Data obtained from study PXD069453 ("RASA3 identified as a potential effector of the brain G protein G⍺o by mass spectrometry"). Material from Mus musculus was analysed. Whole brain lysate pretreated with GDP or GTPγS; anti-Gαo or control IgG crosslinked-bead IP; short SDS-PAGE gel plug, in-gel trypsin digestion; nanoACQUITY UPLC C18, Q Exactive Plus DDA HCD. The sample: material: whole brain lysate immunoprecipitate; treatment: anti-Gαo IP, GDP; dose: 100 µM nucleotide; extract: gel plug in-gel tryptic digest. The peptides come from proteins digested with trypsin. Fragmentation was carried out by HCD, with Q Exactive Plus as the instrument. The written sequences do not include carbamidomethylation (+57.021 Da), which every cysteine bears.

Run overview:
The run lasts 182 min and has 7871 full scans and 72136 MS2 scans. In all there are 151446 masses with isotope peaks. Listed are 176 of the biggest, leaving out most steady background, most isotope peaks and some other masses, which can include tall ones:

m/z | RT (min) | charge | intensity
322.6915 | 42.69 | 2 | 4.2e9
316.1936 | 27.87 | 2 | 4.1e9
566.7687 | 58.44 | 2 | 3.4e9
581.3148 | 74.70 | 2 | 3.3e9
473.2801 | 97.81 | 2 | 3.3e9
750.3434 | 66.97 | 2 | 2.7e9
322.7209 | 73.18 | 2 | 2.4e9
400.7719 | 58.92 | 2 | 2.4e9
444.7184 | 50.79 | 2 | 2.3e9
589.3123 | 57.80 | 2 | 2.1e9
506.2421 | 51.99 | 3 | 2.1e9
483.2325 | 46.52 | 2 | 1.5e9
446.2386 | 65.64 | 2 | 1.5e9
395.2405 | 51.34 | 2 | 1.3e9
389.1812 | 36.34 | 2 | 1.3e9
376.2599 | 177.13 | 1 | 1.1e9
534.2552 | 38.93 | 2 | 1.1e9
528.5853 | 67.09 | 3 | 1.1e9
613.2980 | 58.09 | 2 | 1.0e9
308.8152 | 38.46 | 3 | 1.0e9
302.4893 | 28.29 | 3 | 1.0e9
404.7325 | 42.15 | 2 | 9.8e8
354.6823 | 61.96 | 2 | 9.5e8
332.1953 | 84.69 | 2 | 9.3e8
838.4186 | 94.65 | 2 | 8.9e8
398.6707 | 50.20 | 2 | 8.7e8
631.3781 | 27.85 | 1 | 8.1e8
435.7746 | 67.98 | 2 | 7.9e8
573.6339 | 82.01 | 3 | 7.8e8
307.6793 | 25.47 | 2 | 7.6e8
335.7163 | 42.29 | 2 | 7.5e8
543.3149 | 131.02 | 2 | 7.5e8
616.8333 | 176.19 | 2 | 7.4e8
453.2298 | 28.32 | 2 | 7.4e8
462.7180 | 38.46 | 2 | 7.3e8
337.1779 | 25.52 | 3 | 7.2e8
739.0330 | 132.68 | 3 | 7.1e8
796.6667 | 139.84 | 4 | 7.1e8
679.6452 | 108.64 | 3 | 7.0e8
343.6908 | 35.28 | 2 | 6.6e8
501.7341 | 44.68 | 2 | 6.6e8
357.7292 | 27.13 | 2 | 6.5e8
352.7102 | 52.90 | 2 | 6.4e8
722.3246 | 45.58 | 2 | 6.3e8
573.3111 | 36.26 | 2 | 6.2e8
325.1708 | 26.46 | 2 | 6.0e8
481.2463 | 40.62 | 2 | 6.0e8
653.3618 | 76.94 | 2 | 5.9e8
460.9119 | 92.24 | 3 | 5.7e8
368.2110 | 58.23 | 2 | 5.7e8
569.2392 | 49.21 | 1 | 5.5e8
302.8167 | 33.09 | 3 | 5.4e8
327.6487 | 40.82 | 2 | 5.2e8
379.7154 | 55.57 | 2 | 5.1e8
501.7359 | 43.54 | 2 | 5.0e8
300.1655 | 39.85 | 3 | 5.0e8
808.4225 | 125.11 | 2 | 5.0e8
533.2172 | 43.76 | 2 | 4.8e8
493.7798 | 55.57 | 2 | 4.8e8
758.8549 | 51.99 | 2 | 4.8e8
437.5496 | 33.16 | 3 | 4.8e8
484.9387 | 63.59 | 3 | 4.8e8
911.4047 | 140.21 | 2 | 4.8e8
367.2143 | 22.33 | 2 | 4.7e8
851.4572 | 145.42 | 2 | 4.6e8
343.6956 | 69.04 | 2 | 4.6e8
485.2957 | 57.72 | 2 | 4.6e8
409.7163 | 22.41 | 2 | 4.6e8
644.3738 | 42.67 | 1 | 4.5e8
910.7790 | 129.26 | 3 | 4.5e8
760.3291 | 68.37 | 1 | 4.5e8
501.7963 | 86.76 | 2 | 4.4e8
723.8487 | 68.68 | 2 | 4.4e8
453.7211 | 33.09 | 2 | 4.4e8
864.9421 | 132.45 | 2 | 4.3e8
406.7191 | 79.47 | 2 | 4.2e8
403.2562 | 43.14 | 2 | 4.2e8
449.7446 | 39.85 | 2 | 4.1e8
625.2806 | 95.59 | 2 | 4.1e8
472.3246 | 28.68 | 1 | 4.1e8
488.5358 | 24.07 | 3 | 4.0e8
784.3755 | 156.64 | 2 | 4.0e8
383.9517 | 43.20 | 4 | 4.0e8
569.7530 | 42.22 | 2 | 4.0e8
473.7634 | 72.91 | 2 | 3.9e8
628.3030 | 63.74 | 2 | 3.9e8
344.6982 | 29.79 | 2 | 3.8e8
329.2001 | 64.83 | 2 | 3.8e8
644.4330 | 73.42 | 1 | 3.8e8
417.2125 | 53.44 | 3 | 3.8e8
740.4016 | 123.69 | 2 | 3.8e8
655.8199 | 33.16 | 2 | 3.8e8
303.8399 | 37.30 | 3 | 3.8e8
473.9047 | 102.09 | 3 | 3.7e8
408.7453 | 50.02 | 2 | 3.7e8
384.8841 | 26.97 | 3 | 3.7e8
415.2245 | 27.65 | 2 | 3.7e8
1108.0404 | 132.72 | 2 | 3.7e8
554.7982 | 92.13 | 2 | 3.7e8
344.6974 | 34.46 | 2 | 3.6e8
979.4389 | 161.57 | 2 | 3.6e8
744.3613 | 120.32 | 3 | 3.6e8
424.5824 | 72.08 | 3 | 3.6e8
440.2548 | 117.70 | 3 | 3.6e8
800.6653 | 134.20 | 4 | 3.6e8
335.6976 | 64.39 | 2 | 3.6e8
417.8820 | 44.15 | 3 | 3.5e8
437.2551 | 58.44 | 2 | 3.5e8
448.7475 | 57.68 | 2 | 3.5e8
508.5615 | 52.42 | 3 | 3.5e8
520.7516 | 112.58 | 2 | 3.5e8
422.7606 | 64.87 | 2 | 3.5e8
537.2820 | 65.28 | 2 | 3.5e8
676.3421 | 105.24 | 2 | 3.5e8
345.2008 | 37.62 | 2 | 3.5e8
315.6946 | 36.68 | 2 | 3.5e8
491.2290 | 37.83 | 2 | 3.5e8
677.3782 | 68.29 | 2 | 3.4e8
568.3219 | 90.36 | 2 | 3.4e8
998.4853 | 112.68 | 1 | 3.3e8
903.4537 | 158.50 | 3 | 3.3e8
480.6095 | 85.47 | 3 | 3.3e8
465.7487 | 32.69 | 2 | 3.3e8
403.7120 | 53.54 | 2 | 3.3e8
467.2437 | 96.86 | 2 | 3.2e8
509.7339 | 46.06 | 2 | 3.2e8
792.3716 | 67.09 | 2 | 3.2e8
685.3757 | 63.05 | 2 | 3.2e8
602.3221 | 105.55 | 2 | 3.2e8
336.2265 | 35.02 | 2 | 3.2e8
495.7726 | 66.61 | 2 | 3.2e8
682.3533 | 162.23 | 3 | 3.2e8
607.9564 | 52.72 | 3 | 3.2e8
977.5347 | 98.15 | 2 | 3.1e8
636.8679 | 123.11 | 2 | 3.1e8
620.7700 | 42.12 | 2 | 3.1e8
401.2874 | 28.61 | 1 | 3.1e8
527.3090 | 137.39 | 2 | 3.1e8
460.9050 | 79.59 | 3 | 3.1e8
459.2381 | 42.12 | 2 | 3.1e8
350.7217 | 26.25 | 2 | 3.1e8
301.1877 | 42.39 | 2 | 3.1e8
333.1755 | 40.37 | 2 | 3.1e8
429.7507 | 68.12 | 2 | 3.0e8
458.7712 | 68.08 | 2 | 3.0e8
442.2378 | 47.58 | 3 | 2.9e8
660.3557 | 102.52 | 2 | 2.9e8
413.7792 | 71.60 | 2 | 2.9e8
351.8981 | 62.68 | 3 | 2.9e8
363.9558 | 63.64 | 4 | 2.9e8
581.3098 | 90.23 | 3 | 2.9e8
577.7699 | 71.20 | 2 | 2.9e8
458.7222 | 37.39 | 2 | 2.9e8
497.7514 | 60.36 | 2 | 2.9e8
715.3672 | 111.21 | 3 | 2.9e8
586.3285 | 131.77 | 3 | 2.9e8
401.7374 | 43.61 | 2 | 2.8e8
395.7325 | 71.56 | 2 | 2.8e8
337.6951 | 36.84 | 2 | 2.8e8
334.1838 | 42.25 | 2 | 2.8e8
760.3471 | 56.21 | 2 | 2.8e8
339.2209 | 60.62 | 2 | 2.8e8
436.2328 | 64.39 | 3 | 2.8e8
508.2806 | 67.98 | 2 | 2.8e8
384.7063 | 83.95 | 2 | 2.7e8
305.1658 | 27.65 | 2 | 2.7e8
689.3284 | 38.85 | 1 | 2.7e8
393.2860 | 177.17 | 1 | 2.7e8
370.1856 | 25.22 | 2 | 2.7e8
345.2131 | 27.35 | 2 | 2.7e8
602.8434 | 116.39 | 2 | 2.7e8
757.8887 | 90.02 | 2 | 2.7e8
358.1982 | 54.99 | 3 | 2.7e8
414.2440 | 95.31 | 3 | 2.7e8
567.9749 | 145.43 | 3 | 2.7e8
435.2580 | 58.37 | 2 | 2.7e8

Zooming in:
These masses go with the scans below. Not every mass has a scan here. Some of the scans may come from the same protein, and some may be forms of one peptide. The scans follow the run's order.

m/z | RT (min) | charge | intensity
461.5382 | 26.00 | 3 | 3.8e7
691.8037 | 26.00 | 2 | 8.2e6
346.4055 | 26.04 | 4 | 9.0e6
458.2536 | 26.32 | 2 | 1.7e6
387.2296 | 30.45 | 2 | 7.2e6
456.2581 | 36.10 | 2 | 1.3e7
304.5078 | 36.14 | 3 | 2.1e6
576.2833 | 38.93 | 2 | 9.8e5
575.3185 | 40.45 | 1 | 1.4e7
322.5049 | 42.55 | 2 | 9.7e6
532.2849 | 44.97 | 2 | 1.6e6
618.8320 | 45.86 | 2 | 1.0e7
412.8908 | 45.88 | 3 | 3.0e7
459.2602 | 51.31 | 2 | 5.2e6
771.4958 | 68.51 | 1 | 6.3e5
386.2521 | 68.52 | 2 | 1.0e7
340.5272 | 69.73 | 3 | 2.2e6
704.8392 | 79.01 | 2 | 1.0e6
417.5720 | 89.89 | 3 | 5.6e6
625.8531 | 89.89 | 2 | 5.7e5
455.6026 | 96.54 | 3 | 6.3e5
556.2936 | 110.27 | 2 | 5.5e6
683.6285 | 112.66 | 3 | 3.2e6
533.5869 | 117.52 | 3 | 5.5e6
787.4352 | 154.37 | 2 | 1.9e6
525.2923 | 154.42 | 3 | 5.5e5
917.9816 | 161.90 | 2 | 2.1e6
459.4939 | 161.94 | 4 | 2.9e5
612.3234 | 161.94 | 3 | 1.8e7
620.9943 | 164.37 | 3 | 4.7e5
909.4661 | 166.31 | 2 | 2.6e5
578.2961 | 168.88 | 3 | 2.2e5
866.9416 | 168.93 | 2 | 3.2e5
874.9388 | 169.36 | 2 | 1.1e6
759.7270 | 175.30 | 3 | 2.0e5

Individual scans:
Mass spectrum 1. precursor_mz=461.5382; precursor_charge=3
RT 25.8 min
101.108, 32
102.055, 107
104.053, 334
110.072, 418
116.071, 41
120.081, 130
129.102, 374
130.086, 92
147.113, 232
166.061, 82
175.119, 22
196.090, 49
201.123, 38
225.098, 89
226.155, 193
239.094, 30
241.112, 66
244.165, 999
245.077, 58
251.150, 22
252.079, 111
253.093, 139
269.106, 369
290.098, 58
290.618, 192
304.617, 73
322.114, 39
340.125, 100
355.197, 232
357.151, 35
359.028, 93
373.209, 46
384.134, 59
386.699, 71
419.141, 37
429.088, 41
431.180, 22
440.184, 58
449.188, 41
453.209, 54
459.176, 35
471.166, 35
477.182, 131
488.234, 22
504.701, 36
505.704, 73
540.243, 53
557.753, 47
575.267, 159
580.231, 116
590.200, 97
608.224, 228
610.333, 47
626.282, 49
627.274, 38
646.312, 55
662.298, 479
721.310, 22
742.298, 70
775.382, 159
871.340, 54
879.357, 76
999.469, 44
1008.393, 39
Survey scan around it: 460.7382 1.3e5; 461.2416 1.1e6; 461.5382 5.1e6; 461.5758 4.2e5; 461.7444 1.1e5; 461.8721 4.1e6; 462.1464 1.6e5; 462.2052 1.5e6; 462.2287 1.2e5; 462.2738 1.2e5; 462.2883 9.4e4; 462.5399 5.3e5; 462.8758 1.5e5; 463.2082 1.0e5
What it could be:
1. MHDSHLSSDEPK (99%)
Peak assignments: [(101.108, "imm. K"), (102.055, "imm. E"), (104.053, "imm. M"), (110.072, "imm. H"), (129.102, "y1-18"), (130.086, "y1-17"), (147.113, "y1"), (201.123, "int LS"), (225.098, "int SH"), (226.155, "y2-18"), (241.112, "a2"), (244.165, "y2"), (245.077, "int DE"), (251.150, "int HL"), (253.093, "int HD"), (269.106, "b2"), (290.098, "int SSD"), (304.617, "b5^2+"), (322.114, "int HDS-18"), (340.125, "int HDS"), (355.197, "y3-18"), (373.209, "y3"), (384.134, "b3"), (419.141, "int SSDE"), (453.209, "int DSHL"), (471.166, "b4"), (477.182, "int HDSH"), (488.234, "y4"), (505.704, "b9^2+"), (557.753, "y10^2+"), (575.267, "y5"), (580.231, "a5"), (608.224, "b5"), (626.282, "y11^2+"), (662.298, "y6"), (721.310, "b6"), (775.382, "y7"), (999.469, "y9")]

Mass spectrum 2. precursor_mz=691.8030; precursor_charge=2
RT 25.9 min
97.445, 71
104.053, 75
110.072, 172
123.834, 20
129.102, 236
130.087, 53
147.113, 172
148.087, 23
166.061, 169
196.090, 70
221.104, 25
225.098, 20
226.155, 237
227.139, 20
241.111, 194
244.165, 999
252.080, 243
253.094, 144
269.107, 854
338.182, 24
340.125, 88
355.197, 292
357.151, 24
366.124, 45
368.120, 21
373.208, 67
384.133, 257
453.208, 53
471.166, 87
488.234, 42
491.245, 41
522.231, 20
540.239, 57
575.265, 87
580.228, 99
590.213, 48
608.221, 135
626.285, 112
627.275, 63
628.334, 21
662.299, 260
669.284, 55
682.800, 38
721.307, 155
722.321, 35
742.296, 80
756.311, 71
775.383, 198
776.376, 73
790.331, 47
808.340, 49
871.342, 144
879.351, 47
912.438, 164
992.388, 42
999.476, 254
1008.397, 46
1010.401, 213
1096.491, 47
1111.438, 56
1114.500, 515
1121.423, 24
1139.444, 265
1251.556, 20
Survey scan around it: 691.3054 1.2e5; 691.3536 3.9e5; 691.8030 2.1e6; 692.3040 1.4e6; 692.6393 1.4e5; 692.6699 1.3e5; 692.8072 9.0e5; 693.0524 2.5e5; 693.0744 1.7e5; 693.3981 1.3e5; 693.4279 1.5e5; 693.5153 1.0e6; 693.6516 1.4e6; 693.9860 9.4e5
The same neutral mass as scan 1, in a different charge state and at about the same time. The peaks in common include scan 1's y2, y3, y4, y5, y6, y7, y9 and y11^2+.
What it could be:
1. MHDSHLSSDEPK (99%)
Peak assignments: [(104.053, "imm. M"), (110.072, "imm. H"), (129.102, "y1-18"), (130.087, "y1-17"), (147.113, "y1"), (225.098, "int SH"), (226.155, "y2-18"), (227.139, "y2-17"), (241.111, "a2"), (244.165, "y2"), (253.094, "int HD"), (269.107, "b2"), (338.182, "int SHL"), (340.125, "int HDS"), (355.197, "y3-18"), (366.124, "b3-18"), (373.208, "y3"), (384.133, "b3"), (453.208, "int DSHL"), (471.166, "b4"), (488.234, "y4"), (575.265, "y5"), (580.228, "a5"), (590.213, "b5-18"), (608.221, "b5"), (626.285, "y11^2+"), (662.299, "y6"), (682.800, "p-18^2+"), (721.307, "b6"), (775.383, "y7"), (790.331, "b7-18"), (808.340, "b7"), (912.438, "y8"), (992.388, "b9-18"), (999.476, "y9"), (1010.401, "b9"), (1096.491, "y10-18"), (1114.500, "y10"), (1121.423, "b10-18"), (1139.444, "b10"), (1251.556, "y11")]

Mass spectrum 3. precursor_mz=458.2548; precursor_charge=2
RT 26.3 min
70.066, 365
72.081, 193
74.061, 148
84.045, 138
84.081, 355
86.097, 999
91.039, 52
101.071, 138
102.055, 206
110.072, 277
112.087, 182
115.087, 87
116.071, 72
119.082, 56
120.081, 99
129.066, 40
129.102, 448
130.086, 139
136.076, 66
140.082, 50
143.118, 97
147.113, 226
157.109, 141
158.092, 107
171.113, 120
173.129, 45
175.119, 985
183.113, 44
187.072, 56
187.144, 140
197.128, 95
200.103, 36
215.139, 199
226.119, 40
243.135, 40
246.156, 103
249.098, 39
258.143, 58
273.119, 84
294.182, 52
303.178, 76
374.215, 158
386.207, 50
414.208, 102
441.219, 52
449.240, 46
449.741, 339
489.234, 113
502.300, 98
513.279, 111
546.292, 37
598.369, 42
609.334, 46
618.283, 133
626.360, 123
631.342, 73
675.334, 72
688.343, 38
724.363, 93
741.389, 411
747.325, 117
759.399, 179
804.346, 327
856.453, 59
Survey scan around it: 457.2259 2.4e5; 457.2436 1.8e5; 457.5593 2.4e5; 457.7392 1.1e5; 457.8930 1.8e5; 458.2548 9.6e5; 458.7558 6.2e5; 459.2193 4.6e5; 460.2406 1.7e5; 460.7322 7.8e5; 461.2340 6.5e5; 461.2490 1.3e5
What it could be:
1. RQLVEDR (80%)
Peak assignments: [(72.081, "imm. V"), (84.045, "imm. E-18"), (86.097, "imm. L/I"), (101.071, "imm. Q"), (102.055, "imm. E"), (112.087, "imm. R-17"), (157.109, "y1-18"), (158.092, "y1-17"), (175.119, "y1"), (273.119, "y2-17"), (449.741, "p-17^2+"), (598.369, "a5"), (609.334, "b5-17"), (626.360, "b5"), (631.342, "y5"), (724.363, "b6-17"), (741.389, "b6"), (759.399, "y6")]

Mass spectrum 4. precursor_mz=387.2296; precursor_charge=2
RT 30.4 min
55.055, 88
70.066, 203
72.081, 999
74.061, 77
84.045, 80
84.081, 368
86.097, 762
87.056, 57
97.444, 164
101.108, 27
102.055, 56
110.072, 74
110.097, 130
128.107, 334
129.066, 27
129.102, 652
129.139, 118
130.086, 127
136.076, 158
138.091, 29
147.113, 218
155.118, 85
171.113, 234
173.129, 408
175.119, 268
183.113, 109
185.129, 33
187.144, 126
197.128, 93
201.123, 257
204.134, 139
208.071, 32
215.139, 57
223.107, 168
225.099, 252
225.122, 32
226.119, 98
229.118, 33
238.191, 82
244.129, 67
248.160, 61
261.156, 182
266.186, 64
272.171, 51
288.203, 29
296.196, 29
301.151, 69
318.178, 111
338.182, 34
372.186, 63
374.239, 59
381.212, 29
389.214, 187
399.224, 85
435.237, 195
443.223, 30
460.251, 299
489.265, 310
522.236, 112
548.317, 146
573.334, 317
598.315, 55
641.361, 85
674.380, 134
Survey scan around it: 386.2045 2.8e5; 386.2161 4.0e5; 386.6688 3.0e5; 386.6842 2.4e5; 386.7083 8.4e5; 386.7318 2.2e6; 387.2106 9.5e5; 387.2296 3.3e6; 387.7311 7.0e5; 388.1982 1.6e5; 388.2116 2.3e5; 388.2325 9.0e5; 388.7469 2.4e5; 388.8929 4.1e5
What it could be:
1. VTLAANGK (99%)
Peak assignments: [(72.081, "imm. V"), (74.061, "imm. T"), (84.081, "imm. K-17"), (86.097, "imm. L/I"), (87.056, "imm. N"), (101.108, "imm. K"), (129.102, "y1-18"), (130.086, "y1-17"), (147.113, "y1"), (173.129, "a2"), (183.113, "b2-18"), (185.129, "int LA"), (187.144, "int TL-28"), (197.128, "int TL-18"), (201.123, "b2"), (204.134, "y2"), (215.139, "int TL"), (296.196, "b3-18"), (301.151, "y3-17"), (318.178, "y3"), (372.186, "y4-17"), (389.214, "y4"), (443.223, "y5-17"), (460.251, "y5"), (573.334, "y6"), (674.380, "y7")]

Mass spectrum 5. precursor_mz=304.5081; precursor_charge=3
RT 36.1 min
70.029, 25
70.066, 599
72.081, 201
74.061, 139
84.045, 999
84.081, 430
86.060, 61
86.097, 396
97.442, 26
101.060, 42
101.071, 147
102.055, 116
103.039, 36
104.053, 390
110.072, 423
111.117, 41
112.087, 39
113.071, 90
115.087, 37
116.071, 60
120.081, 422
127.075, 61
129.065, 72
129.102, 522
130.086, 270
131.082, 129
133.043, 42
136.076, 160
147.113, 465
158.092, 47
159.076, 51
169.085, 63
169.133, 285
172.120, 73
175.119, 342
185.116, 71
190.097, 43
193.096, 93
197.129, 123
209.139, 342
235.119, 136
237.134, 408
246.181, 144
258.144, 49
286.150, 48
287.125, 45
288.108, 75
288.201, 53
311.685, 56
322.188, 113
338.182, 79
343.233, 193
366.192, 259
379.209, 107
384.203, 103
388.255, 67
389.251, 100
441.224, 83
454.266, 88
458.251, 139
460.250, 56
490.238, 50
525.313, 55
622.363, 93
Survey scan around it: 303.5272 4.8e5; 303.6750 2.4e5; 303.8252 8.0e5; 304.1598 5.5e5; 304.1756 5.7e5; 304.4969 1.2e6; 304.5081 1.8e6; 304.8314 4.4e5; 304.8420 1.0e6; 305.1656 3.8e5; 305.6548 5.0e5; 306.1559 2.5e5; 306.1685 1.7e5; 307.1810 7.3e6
What it could be:
1. HVFGQPVK (98%)
Peak assignments: [(70.066, "imm. P"), (72.081, "imm. V"), (74.061, "y1^2+"), (84.045, "imm. Q-17"), (84.081, "imm. K-17"), (101.071, "imm. Q"), (110.072, "imm. H"), (120.081, "imm. F"), (129.102, "y1-18"), (130.086, "y1-17"), (147.113, "y1"), (169.133, "int PV-28"), (172.120, "y3^2+"), (197.129, "int PV"), (209.139, "a2"), (237.134, "b2"), (246.181, "y2"), (343.233, "y3"), (366.192, "b3-18"), (384.203, "b3"), (441.224, "b4"), (454.266, "y4-17")]

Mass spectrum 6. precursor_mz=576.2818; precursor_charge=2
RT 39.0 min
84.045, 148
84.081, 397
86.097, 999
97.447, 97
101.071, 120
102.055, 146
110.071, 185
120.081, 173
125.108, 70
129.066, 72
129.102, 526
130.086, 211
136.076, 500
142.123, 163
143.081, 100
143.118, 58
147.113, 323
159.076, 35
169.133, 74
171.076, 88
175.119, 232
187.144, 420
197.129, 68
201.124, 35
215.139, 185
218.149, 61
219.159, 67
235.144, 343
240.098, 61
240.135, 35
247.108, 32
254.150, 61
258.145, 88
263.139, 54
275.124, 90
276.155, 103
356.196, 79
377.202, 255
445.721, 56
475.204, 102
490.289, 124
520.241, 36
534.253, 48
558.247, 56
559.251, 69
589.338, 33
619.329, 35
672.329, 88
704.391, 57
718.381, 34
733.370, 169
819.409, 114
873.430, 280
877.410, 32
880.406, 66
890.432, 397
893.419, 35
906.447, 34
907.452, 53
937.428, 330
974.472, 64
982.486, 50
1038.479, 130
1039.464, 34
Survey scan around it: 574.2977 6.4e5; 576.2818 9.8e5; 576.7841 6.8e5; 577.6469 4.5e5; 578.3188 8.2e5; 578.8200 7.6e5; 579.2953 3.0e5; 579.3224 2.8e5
What it could be:
1. LTGM(ox)NEITEK (99%)
Peak assignments: [(84.045, "imm. E-18"), (84.081, "imm. K-17"), (86.097, "imm. L/I"), (102.055, "imm. E"), (129.102, "y1-18"), (130.086, "y1-17"), (147.113, "y1"), (187.144, "a2"), (197.129, "b2-18"), (215.139, "b2"), (254.150, "b3-18"), (258.145, "y2-18"), (276.155, "y2"), (377.202, "y3"), (490.289, "y4"), (619.329, "y5"), (733.370, "y6"), (873.430, "y8-64"), (880.406, "y7"), (937.428, "y8"), (974.472, "y9-64"), (1038.479, "y9")]

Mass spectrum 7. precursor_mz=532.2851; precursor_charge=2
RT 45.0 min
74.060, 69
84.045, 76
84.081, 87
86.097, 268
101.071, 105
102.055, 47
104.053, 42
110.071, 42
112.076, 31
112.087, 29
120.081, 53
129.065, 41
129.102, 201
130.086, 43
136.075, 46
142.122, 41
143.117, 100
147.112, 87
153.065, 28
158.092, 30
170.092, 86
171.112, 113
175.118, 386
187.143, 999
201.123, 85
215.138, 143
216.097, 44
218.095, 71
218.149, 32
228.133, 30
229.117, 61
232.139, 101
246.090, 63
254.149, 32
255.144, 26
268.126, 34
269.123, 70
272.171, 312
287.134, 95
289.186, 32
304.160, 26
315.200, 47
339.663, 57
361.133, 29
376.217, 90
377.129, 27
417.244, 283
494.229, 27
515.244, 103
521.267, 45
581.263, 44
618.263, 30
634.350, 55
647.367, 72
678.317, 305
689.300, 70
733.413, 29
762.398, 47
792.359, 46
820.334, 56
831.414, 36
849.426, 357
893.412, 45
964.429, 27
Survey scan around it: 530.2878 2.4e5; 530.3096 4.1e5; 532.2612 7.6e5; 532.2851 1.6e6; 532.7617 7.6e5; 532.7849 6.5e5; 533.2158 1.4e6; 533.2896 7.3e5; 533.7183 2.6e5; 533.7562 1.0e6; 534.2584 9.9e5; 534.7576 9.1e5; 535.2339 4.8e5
What it could be:
1. TISDGTISAAK (99%)
Peak assignments: [(74.060, "a1"), (84.081, "imm. K-17"), (86.097, "imm. L/I"), (129.102, "y1-18"), (130.086, "y1-17"), (147.112, "y1"), (187.143, "a2"), (201.123, "y2-17"), (215.138, "b2"), (218.149, "y2"), (289.186, "y3"), (361.133, "int SDGT"), (376.217, "y4"), (647.367, "y7"), (762.398, "y8"), (831.414, "y9-18"), (849.426, "y9")]
Another precursor seems to contribute: NMMAACDPR (2+), giving y1 175.118, b2 246.090, y2 272.171, b3 377.129, y5 618.263, y6 689.300, y7 820.334

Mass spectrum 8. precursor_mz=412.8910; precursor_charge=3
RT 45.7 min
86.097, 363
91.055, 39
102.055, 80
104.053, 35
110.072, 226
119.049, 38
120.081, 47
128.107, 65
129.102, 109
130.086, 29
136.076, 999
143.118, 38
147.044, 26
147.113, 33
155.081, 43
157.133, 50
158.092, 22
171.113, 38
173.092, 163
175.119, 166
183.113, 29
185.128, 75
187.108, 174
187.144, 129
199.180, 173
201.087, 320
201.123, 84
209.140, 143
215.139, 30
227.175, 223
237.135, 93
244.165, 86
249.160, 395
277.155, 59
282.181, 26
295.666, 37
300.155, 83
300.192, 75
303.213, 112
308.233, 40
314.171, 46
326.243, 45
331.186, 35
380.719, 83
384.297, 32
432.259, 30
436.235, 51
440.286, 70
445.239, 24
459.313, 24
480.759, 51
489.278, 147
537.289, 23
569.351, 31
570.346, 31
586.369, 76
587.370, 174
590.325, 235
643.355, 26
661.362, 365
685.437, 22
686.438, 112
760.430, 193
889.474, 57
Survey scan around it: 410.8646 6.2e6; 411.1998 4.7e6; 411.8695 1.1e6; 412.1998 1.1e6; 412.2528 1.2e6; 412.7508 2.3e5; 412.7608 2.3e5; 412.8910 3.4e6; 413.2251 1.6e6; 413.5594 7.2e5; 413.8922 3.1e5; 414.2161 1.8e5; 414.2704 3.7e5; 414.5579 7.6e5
What it could be:
1. YLAEVATGEKR (99%)
Peak assignments: [(86.097, "imm. L/I"), (102.055, "imm. E"), (136.076, "imm. Y"), (143.118, "int VA-28"), (155.081, "int AT-18"), (157.133, "int LA-28"), (158.092, "y1-17"), (171.113, "int VA"), (173.092, "int AT"), (175.119, "y1"), (185.128, "int LA"), (201.087, "int AE"), (249.160, "a2"), (277.155, "b2"), (295.666, "y5^2+"), (300.155, "int AEV"), (303.213, "y2"), (314.171, "int LAE"), (331.186, "y6^2+"), (380.719, "y7^2+"), (432.259, "y3"), (436.235, "y8-18^2+"), (445.239, "y8^2+"), (480.759, "y9^2+"), (489.278, "y4"), (590.325, "y5"), (643.355, "y6-18"), (661.362, "y6"), (760.430, "y7"), (889.474, "y8")]

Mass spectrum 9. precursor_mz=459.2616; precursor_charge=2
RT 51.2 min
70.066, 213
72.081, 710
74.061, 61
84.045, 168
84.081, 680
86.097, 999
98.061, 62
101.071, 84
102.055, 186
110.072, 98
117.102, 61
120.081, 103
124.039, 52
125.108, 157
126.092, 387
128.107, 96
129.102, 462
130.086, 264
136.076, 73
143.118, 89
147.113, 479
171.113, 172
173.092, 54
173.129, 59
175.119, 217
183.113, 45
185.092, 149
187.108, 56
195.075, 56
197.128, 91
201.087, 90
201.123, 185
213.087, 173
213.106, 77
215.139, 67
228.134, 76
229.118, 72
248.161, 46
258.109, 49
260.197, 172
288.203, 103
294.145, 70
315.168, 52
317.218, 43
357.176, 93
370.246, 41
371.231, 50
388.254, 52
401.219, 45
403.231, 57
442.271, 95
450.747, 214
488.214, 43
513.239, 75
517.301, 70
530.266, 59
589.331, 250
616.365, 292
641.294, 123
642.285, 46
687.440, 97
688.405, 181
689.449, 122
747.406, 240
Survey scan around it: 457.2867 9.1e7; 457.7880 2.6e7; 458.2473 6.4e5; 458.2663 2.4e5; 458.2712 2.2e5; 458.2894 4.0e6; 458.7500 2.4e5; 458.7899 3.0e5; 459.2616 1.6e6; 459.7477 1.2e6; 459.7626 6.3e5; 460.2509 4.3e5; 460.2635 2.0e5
What it could be:
1. (ac)-KMVEQLK (90%)
Peak assignments: [(72.081, "imm. V"), (84.045, "imm. E-18"), (84.081, "imm. K-17"), (86.097, "imm. L/I"), (101.071, "imm. Q"), (102.055, "imm. E"), (129.102, "y1-18"), (130.086, "y1-17"), (143.118, "a1"), (147.113, "y1"), (171.113, "b1"), (201.123, "int VE-28"), (229.118, "int VE"), (258.109, "int EQ"), (260.197, "y2"), (357.176, "int VEQ"), (370.246, "y3-18"), (371.231, "y3-17"), (388.254, "y3"), (401.219, "b3"), (450.747, "p-17^2+"), (488.214, "int MVEQ"), (513.239, "b4-17"), (517.301, "y4"), (530.266, "b4"), (616.365, "y5"), (641.294, "b5-17"), (747.406, "y6")]

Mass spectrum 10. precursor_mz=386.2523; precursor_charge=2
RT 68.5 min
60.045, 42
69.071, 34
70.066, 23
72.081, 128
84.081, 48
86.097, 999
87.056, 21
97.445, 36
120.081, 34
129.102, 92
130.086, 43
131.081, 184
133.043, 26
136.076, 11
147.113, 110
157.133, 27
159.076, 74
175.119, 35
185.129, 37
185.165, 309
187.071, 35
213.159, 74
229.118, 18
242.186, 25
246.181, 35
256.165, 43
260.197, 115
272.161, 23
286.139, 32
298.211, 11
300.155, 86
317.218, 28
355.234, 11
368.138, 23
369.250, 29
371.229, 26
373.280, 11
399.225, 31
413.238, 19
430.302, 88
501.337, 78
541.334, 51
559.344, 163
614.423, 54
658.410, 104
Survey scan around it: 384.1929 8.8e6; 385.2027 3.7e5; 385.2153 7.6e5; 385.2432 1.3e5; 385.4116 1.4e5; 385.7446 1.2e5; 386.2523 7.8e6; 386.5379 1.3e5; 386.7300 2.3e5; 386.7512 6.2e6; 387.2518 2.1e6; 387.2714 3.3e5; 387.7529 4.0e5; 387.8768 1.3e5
What it could be:
1. IVEGILK (95%)
Peak assignments: [(72.081, "imm. V"), (84.081, "imm. K-17"), (86.097, "imm. L/I"), (129.102, "y1-18"), (130.086, "y1-17"), (147.113, "y1"), (185.165, "a2"), (187.071, "int EG"), (213.159, "b2"), (229.118, "int VE"), (242.186, "y2-18"), (260.197, "y2"), (286.139, "int VEG"), (300.155, "int EGI"), (371.229, "a4"), (373.280, "y3"), (399.225, "b4"), (413.238, "int EGIL"), (430.302, "y4"), (541.334, "y5-18"), (559.344, "y5"), (658.410, "y6")]
Another precursor seems to contribute: SALALAVK (2+), giving b2 159.076, y2 246.181, b3 272.161, y3 317.218, y5 501.337, y6 614.423

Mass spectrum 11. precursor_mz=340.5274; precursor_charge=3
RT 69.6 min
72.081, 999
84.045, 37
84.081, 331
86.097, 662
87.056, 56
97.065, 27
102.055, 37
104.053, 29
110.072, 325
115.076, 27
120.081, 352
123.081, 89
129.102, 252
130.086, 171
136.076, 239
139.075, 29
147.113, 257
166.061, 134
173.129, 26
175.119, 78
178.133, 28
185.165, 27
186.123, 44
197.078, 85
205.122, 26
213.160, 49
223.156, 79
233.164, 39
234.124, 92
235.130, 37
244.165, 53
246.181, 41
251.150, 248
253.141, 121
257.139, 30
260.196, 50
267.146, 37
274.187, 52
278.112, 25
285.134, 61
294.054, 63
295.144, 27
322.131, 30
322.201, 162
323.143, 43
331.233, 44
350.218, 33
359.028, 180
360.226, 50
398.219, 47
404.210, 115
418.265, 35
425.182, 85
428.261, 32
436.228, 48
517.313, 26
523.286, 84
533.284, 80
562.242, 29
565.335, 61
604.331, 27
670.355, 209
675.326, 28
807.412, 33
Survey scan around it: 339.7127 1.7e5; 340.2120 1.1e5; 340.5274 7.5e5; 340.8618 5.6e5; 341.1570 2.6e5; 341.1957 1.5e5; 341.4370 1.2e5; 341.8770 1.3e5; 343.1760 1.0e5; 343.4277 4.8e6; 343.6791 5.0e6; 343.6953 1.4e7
What it could be:
1. VLHFYNVK (99%)
Peak assignments: [(72.081, "imm. V"), (84.081, "imm. K-17"), (86.097, "imm. L/I"), (87.056, "imm. N"), (110.072, "imm. H"), (120.081, "imm. F"), (129.102, "y1-18"), (130.086, "y1-17"), (136.076, "imm. Y"), (147.113, "y1"), (185.165, "a2"), (213.160, "b2"), (223.156, "int LH-28"), (246.181, "y2"), (251.150, "int LH"), (257.139, "int HF-28"), (278.112, "int YN"), (285.134, "int HF"), (350.218, "b3"), (360.226, "y3"), (398.219, "int LHF"), (404.210, "y6^2+"), (425.182, "int FYN"), (523.286, "y4"), (562.242, "int HFYN"), (670.355, "y5"), (807.412, "y6")]

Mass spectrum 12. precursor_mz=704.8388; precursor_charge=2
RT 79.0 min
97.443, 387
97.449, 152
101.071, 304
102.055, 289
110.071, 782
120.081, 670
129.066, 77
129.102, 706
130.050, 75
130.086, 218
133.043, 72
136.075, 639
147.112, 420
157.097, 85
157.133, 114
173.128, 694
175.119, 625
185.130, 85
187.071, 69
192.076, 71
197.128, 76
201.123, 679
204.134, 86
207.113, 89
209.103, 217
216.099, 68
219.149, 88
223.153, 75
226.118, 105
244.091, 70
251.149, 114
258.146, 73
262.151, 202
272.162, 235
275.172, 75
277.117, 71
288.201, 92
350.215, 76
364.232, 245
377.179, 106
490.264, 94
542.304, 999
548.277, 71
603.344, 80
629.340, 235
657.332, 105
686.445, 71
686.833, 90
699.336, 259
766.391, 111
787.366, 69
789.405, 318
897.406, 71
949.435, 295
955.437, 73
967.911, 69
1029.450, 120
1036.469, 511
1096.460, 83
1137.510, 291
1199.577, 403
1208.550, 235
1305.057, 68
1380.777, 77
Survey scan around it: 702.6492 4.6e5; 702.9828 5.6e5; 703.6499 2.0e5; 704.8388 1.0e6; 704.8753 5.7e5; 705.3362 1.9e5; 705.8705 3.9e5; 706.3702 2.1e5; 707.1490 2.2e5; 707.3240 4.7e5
What it could be:
1. SLATSCGEILSDR (99%)
Peak assignments: [(102.055, "imm. E"), (133.043, "imm. C(cam)"), (173.128, "a2"), (175.119, "y1"), (201.123, "b2"), (272.162, "b3"), (377.179, "y3"), (490.264, "y4"), (603.344, "y5"), (789.405, "y7"), (949.435, "y8"), (1036.469, "y9"), (1137.510, "y10"), (1208.550, "y11")]

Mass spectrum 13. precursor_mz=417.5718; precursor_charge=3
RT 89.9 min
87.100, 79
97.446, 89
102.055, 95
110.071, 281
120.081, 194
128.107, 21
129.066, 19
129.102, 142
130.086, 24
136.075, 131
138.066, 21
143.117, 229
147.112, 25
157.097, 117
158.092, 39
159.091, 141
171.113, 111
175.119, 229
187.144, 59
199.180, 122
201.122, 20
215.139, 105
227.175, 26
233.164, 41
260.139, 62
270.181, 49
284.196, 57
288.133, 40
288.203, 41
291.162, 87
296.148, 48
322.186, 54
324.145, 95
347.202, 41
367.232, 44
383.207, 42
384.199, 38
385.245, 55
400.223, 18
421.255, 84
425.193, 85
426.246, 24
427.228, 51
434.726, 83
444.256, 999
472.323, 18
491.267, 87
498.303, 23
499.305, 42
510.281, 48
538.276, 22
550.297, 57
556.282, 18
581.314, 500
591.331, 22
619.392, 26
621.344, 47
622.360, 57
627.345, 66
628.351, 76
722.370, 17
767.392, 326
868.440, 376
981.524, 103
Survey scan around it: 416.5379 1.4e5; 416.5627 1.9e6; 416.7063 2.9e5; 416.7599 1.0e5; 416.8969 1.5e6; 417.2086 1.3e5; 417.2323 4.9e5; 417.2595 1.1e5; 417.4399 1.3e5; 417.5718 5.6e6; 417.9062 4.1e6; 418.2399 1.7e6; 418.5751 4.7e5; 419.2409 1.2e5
What it could be:
1. VGIITWHPTAR (99%)
Peak assignments: [(110.071, "imm. H"), (129.102, "a2"), (143.117, "int GI-28"), (157.097, "b2"), (158.092, "y1-17"), (159.091, "imm. W"), (171.113, "int GI"), (175.119, "y1"), (187.144, "int IT-28"), (199.180, "int II-28"), (215.139, "int IT"), (227.175, "int II"), (260.139, "int TW-28"), (270.181, "b3"), (284.196, "int GII"), (288.133, "int TW"), (291.162, "y5^2+"), (296.148, "int WH-28"), (324.145, "int WH"), (347.202, "y3"), (384.199, "y6^2+"), (385.245, "int GIIT"), (425.193, "int TWH"), (426.246, "y4-18"), (427.228, "y4-17"), (434.726, "y7^2+"), (444.256, "y4"), (491.267, "y8^2+"), (538.276, "int ITWH"), (581.314, "y5"), (767.392, "y6"), (868.440, "y7"), (981.524, "y8")]
Another precursor seems to contribute: IRDLEAEVFR (3+), giving y2 322.186, y3 421.255, b4 498.303, y4 550.297, b5 627.345

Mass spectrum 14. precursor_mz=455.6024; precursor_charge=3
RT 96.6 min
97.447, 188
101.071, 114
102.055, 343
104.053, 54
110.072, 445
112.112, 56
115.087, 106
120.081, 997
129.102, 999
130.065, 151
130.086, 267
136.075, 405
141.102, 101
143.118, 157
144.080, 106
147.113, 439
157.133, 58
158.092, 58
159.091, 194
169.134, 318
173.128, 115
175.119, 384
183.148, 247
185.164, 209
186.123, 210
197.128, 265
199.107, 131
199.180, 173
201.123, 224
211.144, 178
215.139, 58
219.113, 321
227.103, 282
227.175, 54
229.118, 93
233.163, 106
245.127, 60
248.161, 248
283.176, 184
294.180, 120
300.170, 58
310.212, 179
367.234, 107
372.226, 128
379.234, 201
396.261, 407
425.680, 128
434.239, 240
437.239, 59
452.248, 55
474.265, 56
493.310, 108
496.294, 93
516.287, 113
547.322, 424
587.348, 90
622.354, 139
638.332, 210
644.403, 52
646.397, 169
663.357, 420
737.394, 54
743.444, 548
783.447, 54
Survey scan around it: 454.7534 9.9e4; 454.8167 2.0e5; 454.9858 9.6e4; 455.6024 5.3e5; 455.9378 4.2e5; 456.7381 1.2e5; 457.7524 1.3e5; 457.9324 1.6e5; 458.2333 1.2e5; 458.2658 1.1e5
What it could be:
1. GKPLPEPVLWTK (99%)
Peak assignments: [(102.055, "imm. E"), (129.102, "y1-18"), (130.086, "y1-17"), (147.113, "y1"), (159.091, "imm. W"), (186.123, "b2"), (248.161, "y2"), (283.176, "b3"), (310.212, "int PVL"), (372.226, "y6^2+"), (379.234, "b4-17"), (396.261, "b4"), (434.239, "y3"), (437.239, "int PLPE"), (493.310, "b5"), (496.294, "int PVLW"), (547.322, "y4"), (622.354, "b6"), (646.397, "y5"), (743.444, "y6")]

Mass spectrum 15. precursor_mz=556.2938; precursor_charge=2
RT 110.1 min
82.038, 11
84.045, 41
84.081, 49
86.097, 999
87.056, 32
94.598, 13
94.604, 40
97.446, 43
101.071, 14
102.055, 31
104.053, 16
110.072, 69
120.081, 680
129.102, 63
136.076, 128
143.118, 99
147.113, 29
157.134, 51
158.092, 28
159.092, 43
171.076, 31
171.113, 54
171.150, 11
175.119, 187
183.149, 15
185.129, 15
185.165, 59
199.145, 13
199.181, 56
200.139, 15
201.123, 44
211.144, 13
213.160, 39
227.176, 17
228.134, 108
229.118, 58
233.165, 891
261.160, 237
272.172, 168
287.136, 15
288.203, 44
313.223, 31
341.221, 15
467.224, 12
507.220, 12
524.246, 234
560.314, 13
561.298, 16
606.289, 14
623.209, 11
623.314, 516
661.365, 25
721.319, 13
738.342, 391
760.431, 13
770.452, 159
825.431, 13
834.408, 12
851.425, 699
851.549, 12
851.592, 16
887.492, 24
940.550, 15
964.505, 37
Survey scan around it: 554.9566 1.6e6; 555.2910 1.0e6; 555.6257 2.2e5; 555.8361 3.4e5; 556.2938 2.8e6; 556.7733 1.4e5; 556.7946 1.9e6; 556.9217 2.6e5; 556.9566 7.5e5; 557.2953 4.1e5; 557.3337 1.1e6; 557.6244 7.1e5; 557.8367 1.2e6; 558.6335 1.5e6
What it could be:
1. FIIDVGYER (99%)
Peak assignments: [(84.045, "imm. E-18"), (86.097, "imm. L/I"), (102.055, "imm. E"), (120.081, "imm. F"), (136.076, "imm. Y"), (158.092, "y1-17"), (175.119, "y1"), (199.181, "int II-28"), (201.123, "int ID-28"), (227.176, "int II"), (229.118, "int ID"), (233.165, "a2"), (261.160, "b2"), (287.136, "y2-17"), (467.224, "y3"), (507.220, "y4-17"), (524.246, "y4"), (606.289, "y5-17"), (623.314, "y5"), (721.319, "y6-17"), (738.342, "y6"), (851.425, "y7"), (964.505, "y8")]

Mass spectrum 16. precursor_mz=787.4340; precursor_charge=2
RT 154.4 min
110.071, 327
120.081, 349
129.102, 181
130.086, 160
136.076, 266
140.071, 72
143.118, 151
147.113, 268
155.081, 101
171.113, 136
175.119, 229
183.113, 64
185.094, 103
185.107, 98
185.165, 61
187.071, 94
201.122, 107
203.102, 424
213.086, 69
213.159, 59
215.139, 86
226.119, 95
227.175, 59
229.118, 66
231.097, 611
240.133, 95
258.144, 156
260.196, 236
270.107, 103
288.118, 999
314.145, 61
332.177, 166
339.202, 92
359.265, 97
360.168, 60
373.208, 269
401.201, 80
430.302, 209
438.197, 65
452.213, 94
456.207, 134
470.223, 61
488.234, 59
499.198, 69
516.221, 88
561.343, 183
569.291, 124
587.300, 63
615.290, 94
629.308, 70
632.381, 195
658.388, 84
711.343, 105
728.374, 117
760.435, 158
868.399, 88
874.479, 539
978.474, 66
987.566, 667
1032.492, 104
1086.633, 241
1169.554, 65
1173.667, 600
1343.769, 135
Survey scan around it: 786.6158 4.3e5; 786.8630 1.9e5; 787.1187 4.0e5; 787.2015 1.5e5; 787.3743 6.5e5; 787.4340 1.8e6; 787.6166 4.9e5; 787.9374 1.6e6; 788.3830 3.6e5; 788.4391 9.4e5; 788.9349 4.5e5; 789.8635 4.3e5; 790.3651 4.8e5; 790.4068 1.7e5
What it could be:
1. TEGLSVLNQAMAVIK (99%)
Peak assignments: [(129.102, "y1-18"), (130.086, "y1-17"), (143.118, "int GL-28"), (147.113, "y1"), (171.113, "int GL"), (183.113, "int LS-18"), (185.165, "int VL-28"), (187.071, "int EG"), (201.122, "int LS"), (203.102, "a2"), (213.086, "b2-18"), (213.159, "int VL"), (231.097, "b2"), (240.133, "int GLS-18"), (258.144, "int GLS"), (260.196, "y2"), (270.107, "b3-18"), (288.118, "b3"), (314.145, "int NQA"), (359.265, "y3"), (373.208, "a4"), (401.201, "b4"), (430.302, "y4"), (470.223, "b5-18"), (488.234, "b5"), (561.343, "y5"), (569.291, "b6-18"), (587.300, "b6"), (632.381, "y6"), (760.435, "y7"), (874.479, "y8"), (987.566, "y9"), (1086.633, "y10"), (1173.667, "y11"), (1343.769, "y13")]

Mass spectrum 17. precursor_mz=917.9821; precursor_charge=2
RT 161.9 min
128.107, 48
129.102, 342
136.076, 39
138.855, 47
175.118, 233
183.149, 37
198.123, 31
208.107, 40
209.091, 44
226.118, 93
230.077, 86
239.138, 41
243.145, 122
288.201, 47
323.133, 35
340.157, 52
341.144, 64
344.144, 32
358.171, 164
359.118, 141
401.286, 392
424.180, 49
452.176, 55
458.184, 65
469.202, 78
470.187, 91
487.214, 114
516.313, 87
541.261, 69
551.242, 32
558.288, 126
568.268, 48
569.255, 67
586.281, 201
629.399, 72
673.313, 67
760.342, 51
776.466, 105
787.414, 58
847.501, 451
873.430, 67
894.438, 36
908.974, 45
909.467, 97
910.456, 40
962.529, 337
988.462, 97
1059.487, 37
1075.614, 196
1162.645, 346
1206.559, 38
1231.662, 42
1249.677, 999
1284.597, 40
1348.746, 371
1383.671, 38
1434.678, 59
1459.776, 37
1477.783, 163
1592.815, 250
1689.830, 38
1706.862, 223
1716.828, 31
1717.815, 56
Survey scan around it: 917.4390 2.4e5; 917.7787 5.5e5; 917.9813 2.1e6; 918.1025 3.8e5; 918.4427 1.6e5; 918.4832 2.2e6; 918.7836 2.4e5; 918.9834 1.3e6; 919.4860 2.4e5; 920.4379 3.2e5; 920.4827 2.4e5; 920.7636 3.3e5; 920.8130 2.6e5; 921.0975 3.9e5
What it could be:
1. KNDEVSSLDAFLDLIR (99%)
Peak assignments: [(175.118, "y1"), (226.118, "b2-17"), (230.077, "int ND"), (243.145, "b2"), (288.201, "y2"), (341.144, "b3-17"), (344.144, "int DEV"), (358.171, "b3"), (359.118, "int NDE"), (401.286, "y3"), (458.184, "int NDEV"), (469.202, "b4-18"), (470.187, "b4-17"), (487.214, "b4"), (516.313, "y4"), (558.288, "a5"), (568.268, "b5-18"), (569.255, "b5-17"), (586.281, "b5"), (629.399, "y5"), (673.313, "b6"), (760.342, "b7"), (776.466, "y6"), (847.501, "y7"), (873.430, "b8"), (908.974, "p-18^2+"), (909.467, "p-17^2+"), (962.529, "y8"), (988.462, "b9"), (1059.487, "b10"), (1075.614, "y9"), (1162.645, "y10"), (1206.559, "b11"), (1231.662, "y11-18"), (1249.677, "y11"), (1348.746, "y12"), (1434.678, "b13"), (1459.776, "y13-18"), (1477.783, "y13"), (1592.815, "y14"), (1689.830, "y15-17"), (1706.862, "y15")]

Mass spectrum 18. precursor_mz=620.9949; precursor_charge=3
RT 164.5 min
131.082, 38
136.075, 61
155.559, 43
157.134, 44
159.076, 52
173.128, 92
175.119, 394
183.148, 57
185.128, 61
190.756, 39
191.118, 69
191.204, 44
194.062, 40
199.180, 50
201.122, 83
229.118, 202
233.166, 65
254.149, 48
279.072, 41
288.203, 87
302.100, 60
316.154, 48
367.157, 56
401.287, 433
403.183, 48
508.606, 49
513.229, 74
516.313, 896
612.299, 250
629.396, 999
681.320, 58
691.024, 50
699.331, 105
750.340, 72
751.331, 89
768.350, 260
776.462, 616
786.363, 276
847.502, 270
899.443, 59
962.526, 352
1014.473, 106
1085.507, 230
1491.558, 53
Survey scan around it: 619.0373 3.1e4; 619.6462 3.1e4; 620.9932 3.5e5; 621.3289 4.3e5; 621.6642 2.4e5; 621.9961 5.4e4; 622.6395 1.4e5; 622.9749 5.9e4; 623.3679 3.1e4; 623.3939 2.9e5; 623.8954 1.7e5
Compared with scan 17, the neutral mass is about 26.01 Da heavier. The peaks in common include that scan's y1, y2, y3, y4, y5, y6, y7 and y8. Moved by the same mass: that scan's b4 to 513.229, b5 to 612.299, b6 to 699.331, b7 to 786.363, b8 to 899.443.
What it could be:
1. (+26)-KNDEVSSLDAFLDLIR (85%)
Peak assignments: [(173.128, "int SL-28"), (175.119, "y1"), (201.122, "int SL"), (229.118, "int EV"), (288.203, "y2"), (367.157, "b3-17"), (401.287, "y3"), (403.183, "int EVSS"), (513.229, "b4"), (516.313, "y4"), (612.299, "b5"), (629.396, "y5"), (681.320, "b6-18"), (699.331, "b6"), (768.350, "b7-18"), (776.462, "y6"), (786.363, "b7"), (847.502, "y7"), (899.443, "b8"), (962.526, "y8"), (1014.473, "b9"), (1085.507, "b10")]

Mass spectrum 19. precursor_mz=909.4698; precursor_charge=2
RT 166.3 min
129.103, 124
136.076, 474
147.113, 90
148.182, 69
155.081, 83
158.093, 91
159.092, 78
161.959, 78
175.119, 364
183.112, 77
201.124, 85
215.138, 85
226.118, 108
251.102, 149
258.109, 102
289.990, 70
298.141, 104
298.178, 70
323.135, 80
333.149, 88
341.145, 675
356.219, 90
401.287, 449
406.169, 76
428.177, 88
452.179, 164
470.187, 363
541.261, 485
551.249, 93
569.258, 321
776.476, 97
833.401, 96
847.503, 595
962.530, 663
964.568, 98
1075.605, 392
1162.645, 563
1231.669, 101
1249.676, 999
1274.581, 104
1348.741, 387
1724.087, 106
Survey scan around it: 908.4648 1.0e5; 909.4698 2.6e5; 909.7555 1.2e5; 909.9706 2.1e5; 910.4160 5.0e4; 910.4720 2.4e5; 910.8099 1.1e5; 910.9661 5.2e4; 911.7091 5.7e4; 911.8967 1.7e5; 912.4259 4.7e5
Against scan 17, the neutral mass is about 17.02 Da lighter. Recurring here: that scan's y1, y3, y7, y8, y9, y10, y11 and y12. Shifted by that mass: that scan's b2 to 226.118, b3 to 341.145, b4 to 470.187, b5 to 569.258.
What it could be:
1. KN(-nh3)DEVSSLDAFLDLIR (70%)
Peak assignments: [(158.093, "y1-17"), (175.119, "y1"), (183.112, "int SL-18"), (201.124, "int SL"), (226.118, "b2"), (323.135, "b3-18"), (341.145, "b3"), (401.287, "y3"), (452.179, "b4-18"), (470.187, "b4"), (541.261, "a5"), (551.249, "b5-18"), (569.258, "b5"), (847.503, "y7"), (962.530, "y8"), (1075.605, "y9"), (1162.645, "y10"), (1231.669, "y11-18"), (1249.676, "y11"), (1348.741, "y12")]

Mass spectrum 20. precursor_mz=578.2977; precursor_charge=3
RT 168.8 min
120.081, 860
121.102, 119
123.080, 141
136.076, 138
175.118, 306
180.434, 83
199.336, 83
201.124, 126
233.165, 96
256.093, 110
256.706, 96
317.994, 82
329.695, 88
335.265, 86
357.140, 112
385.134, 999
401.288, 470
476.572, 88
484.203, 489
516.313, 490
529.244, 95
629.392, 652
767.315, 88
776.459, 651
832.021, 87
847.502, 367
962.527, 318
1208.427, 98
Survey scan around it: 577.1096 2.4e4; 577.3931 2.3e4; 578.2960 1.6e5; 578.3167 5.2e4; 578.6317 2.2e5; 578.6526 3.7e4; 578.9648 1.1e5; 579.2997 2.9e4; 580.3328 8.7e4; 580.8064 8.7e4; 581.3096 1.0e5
Compared with scan 18, the neutral mass is about 128.09 Da lighter. The peaks in common include scan 18's y1, y3, y4, y5, y6, y7 and y8. Moved by the same mass: that scan's b4 to 385.134 (b3 here), b5 to 484.203 (b4 here).
What it could be:
1. (+26)-NDEVSSLDAFLDLIR (90%)
Peak assignments: [(120.081, "imm. F"), (175.118, "y1"), (201.124, "int SL"), (256.093, "b2"), (357.140, "a3"), (385.134, "b3"), (401.288, "y3"), (484.203, "b4"), (516.313, "y4"), (629.392, "y5"), (776.459, "y6"), (847.502, "y7"), (962.527, "y8")]

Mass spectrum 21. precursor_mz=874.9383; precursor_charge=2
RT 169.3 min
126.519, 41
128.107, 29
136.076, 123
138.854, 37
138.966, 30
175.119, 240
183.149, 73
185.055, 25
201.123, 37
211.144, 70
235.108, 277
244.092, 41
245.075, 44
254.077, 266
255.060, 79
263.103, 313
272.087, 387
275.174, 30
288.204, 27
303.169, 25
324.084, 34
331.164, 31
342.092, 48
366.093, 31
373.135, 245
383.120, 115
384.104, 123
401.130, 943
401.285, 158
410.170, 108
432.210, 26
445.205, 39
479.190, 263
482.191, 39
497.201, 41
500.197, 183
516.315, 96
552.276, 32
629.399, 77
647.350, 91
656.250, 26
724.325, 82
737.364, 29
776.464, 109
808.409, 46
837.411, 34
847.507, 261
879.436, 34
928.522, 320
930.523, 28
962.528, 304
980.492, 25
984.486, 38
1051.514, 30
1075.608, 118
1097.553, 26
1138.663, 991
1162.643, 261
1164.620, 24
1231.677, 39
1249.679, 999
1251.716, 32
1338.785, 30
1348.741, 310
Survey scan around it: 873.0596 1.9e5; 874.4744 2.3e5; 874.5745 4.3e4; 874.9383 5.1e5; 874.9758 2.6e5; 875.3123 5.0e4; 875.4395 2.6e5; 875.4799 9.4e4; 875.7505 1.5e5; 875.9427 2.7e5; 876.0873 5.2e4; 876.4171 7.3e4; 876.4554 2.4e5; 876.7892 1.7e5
Against scan 20, the neutral mass is about 15.99 Da heavier. Recurring here: that scan's y1, y3, y4, y5, y6, y7 and y8. Moved by the same mass: that scan's b2 to 272.087, b3 to 401.130, b4 to 500.197.
What it could be:
1. (ac)-NDEVSSLDAFLDLIR (70%)
Peak assignments: [(175.119, "y1"), (201.123, "int SL"), (244.092, "a2"), (245.075, "int DE"), (254.077, "b2-18"), (255.060, "b2-17"), (272.087, "b2"), (288.204, "y2"), (373.135, "a3"), (383.120, "b3-18"), (384.104, "b3-17"), (401.130, "b3"), (401.285, "y3"), (482.191, "b4-18"), (500.197, "b4"), (516.315, "y4"), (629.399, "y5"), (656.250, "b6-18"), (776.464, "y6"), (847.507, "y7"), (962.528, "y8"), (1075.608, "y9"), (1162.643, "y10"), (1231.677, "y11-18"), (1249.679, "y11"), (1348.741, "y12")]

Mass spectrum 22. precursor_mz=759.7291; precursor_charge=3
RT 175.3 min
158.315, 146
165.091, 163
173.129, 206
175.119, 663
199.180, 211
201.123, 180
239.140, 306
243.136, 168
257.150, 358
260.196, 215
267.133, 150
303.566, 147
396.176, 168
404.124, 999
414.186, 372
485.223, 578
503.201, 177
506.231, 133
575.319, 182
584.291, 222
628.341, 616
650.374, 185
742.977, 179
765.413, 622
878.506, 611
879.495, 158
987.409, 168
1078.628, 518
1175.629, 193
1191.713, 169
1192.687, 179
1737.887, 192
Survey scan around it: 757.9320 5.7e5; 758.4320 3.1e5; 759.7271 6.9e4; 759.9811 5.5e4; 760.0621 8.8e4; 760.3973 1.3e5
What it could be:
1. (ac)-ELEAVCQDVLSLLDNYLIK (85%)
Peak assignments: [(173.129, "int LS-28"), (201.123, "int LS"), (243.136, "int LE"), (257.150, "a2"), (260.196, "y2"), (267.133, "b2-18"), (396.176, "b3-18"), (404.124, "int CQD"), (414.186, "b3"), (485.223, "b4"), (584.291, "b5"), (765.413, "y6"), (878.506, "y7"), (987.409, "b8")]

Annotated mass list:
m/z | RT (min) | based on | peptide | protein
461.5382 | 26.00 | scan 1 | MHDSHLSSDEPK | Slc1a2
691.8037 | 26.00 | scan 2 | MHDSHLSSDEPK | Slc1a2
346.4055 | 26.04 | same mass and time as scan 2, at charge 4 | MHDSHLSSDEPK | Slc1a2
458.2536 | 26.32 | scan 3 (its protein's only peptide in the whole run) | RQLVEDR (uncertain) | Haus5 (or a close relative), if the peptide is right (rests on one peptide)
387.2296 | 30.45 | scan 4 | VTLAANGK | Slc1a2
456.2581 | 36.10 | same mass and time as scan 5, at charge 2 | HVFGQPVK | Coro1b
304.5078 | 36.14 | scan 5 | HVFGQPVK | Coro1b
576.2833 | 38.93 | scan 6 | LTGM(ox)NEITEK | Ap3b2
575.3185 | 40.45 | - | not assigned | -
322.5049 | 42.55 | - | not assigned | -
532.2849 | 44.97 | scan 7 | TISDGTISAAK | Fnbp1l
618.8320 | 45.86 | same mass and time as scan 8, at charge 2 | YLAEVATGEKR | Ywhag
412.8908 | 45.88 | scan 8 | YLAEVATGEKR | Ywhag
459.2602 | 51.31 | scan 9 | (ac)-KMVEQLK | Gng3
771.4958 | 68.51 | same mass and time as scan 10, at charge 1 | IVEGILK | Elob
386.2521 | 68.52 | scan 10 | IVEGILK | Elob
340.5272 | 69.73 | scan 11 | VLHFYNVK | Sec24c
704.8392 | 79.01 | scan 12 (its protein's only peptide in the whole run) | SLATSCGEILSDR | Shroom2 (rests on one peptide)
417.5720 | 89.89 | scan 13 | VGIITWHPTAR | Coro1b
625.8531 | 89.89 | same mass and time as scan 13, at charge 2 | VGIITWHPTAR | Coro1b
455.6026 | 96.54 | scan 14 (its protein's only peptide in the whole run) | GKPLPEPVLWTK | Cadm2 (rests on one peptide)
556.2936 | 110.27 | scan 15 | FIIDVGYER | Actr3b
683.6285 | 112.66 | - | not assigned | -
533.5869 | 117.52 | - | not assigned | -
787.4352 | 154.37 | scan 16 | TEGLSVLNQAMAVIK | Eif2s1
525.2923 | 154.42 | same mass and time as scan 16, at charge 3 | TEGLSVLNQAMAVIK | Eif2s1
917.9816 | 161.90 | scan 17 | KNDEVSSLDAFLDLIR | Slc1a2
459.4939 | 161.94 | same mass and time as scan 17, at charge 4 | KNDEVSSLDAFLDLIR | Slc1a2
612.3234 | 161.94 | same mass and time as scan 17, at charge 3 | KNDEVSSLDAFLDLIR | Slc1a2
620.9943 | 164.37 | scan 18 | (+26)-KNDEVSSLDAFLDLIR | Slc1a2
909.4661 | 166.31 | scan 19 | KN(-nh3)DEVSSLDAFLDLIR (uncertain) | Slc1a2, if the peptide is right
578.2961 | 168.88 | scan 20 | (+26)-NDEVSSLDAFLDLIR | Slc1a2
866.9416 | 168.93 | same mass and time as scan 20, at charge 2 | (+26)-NDEVSSLDAFLDLIR | Slc1a2
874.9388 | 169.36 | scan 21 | (ac)-NDEVSSLDAFLDLIR (uncertain) | Slc1a2, if the peptide is right
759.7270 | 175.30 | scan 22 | (ac)-ELEAVCQDVLSLLDNYLIK | Ywhag

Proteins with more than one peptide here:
- Scans 1, 2, 4, 17, 18 and 20: 4 peptides of Excitatory amino acid transporter 2 (Slc1a2, P43006). These scans cover residues 18-29, 158-173 and 550-557 of its 572 residues. Scans 19 and 21 may belong here too.
- Scans 5 and 13: 2 peptides of Coronin-1B (Coro1b, Q9WUM3). These scans cover residues 14-21 and 135-145 of its 484 residues.
- Scans 8 and 22: 2 peptides of 14-3-3 protein gamma (Ywhag, P61982). These scans cover residues 92-110 and 133-143 of its 247 residues.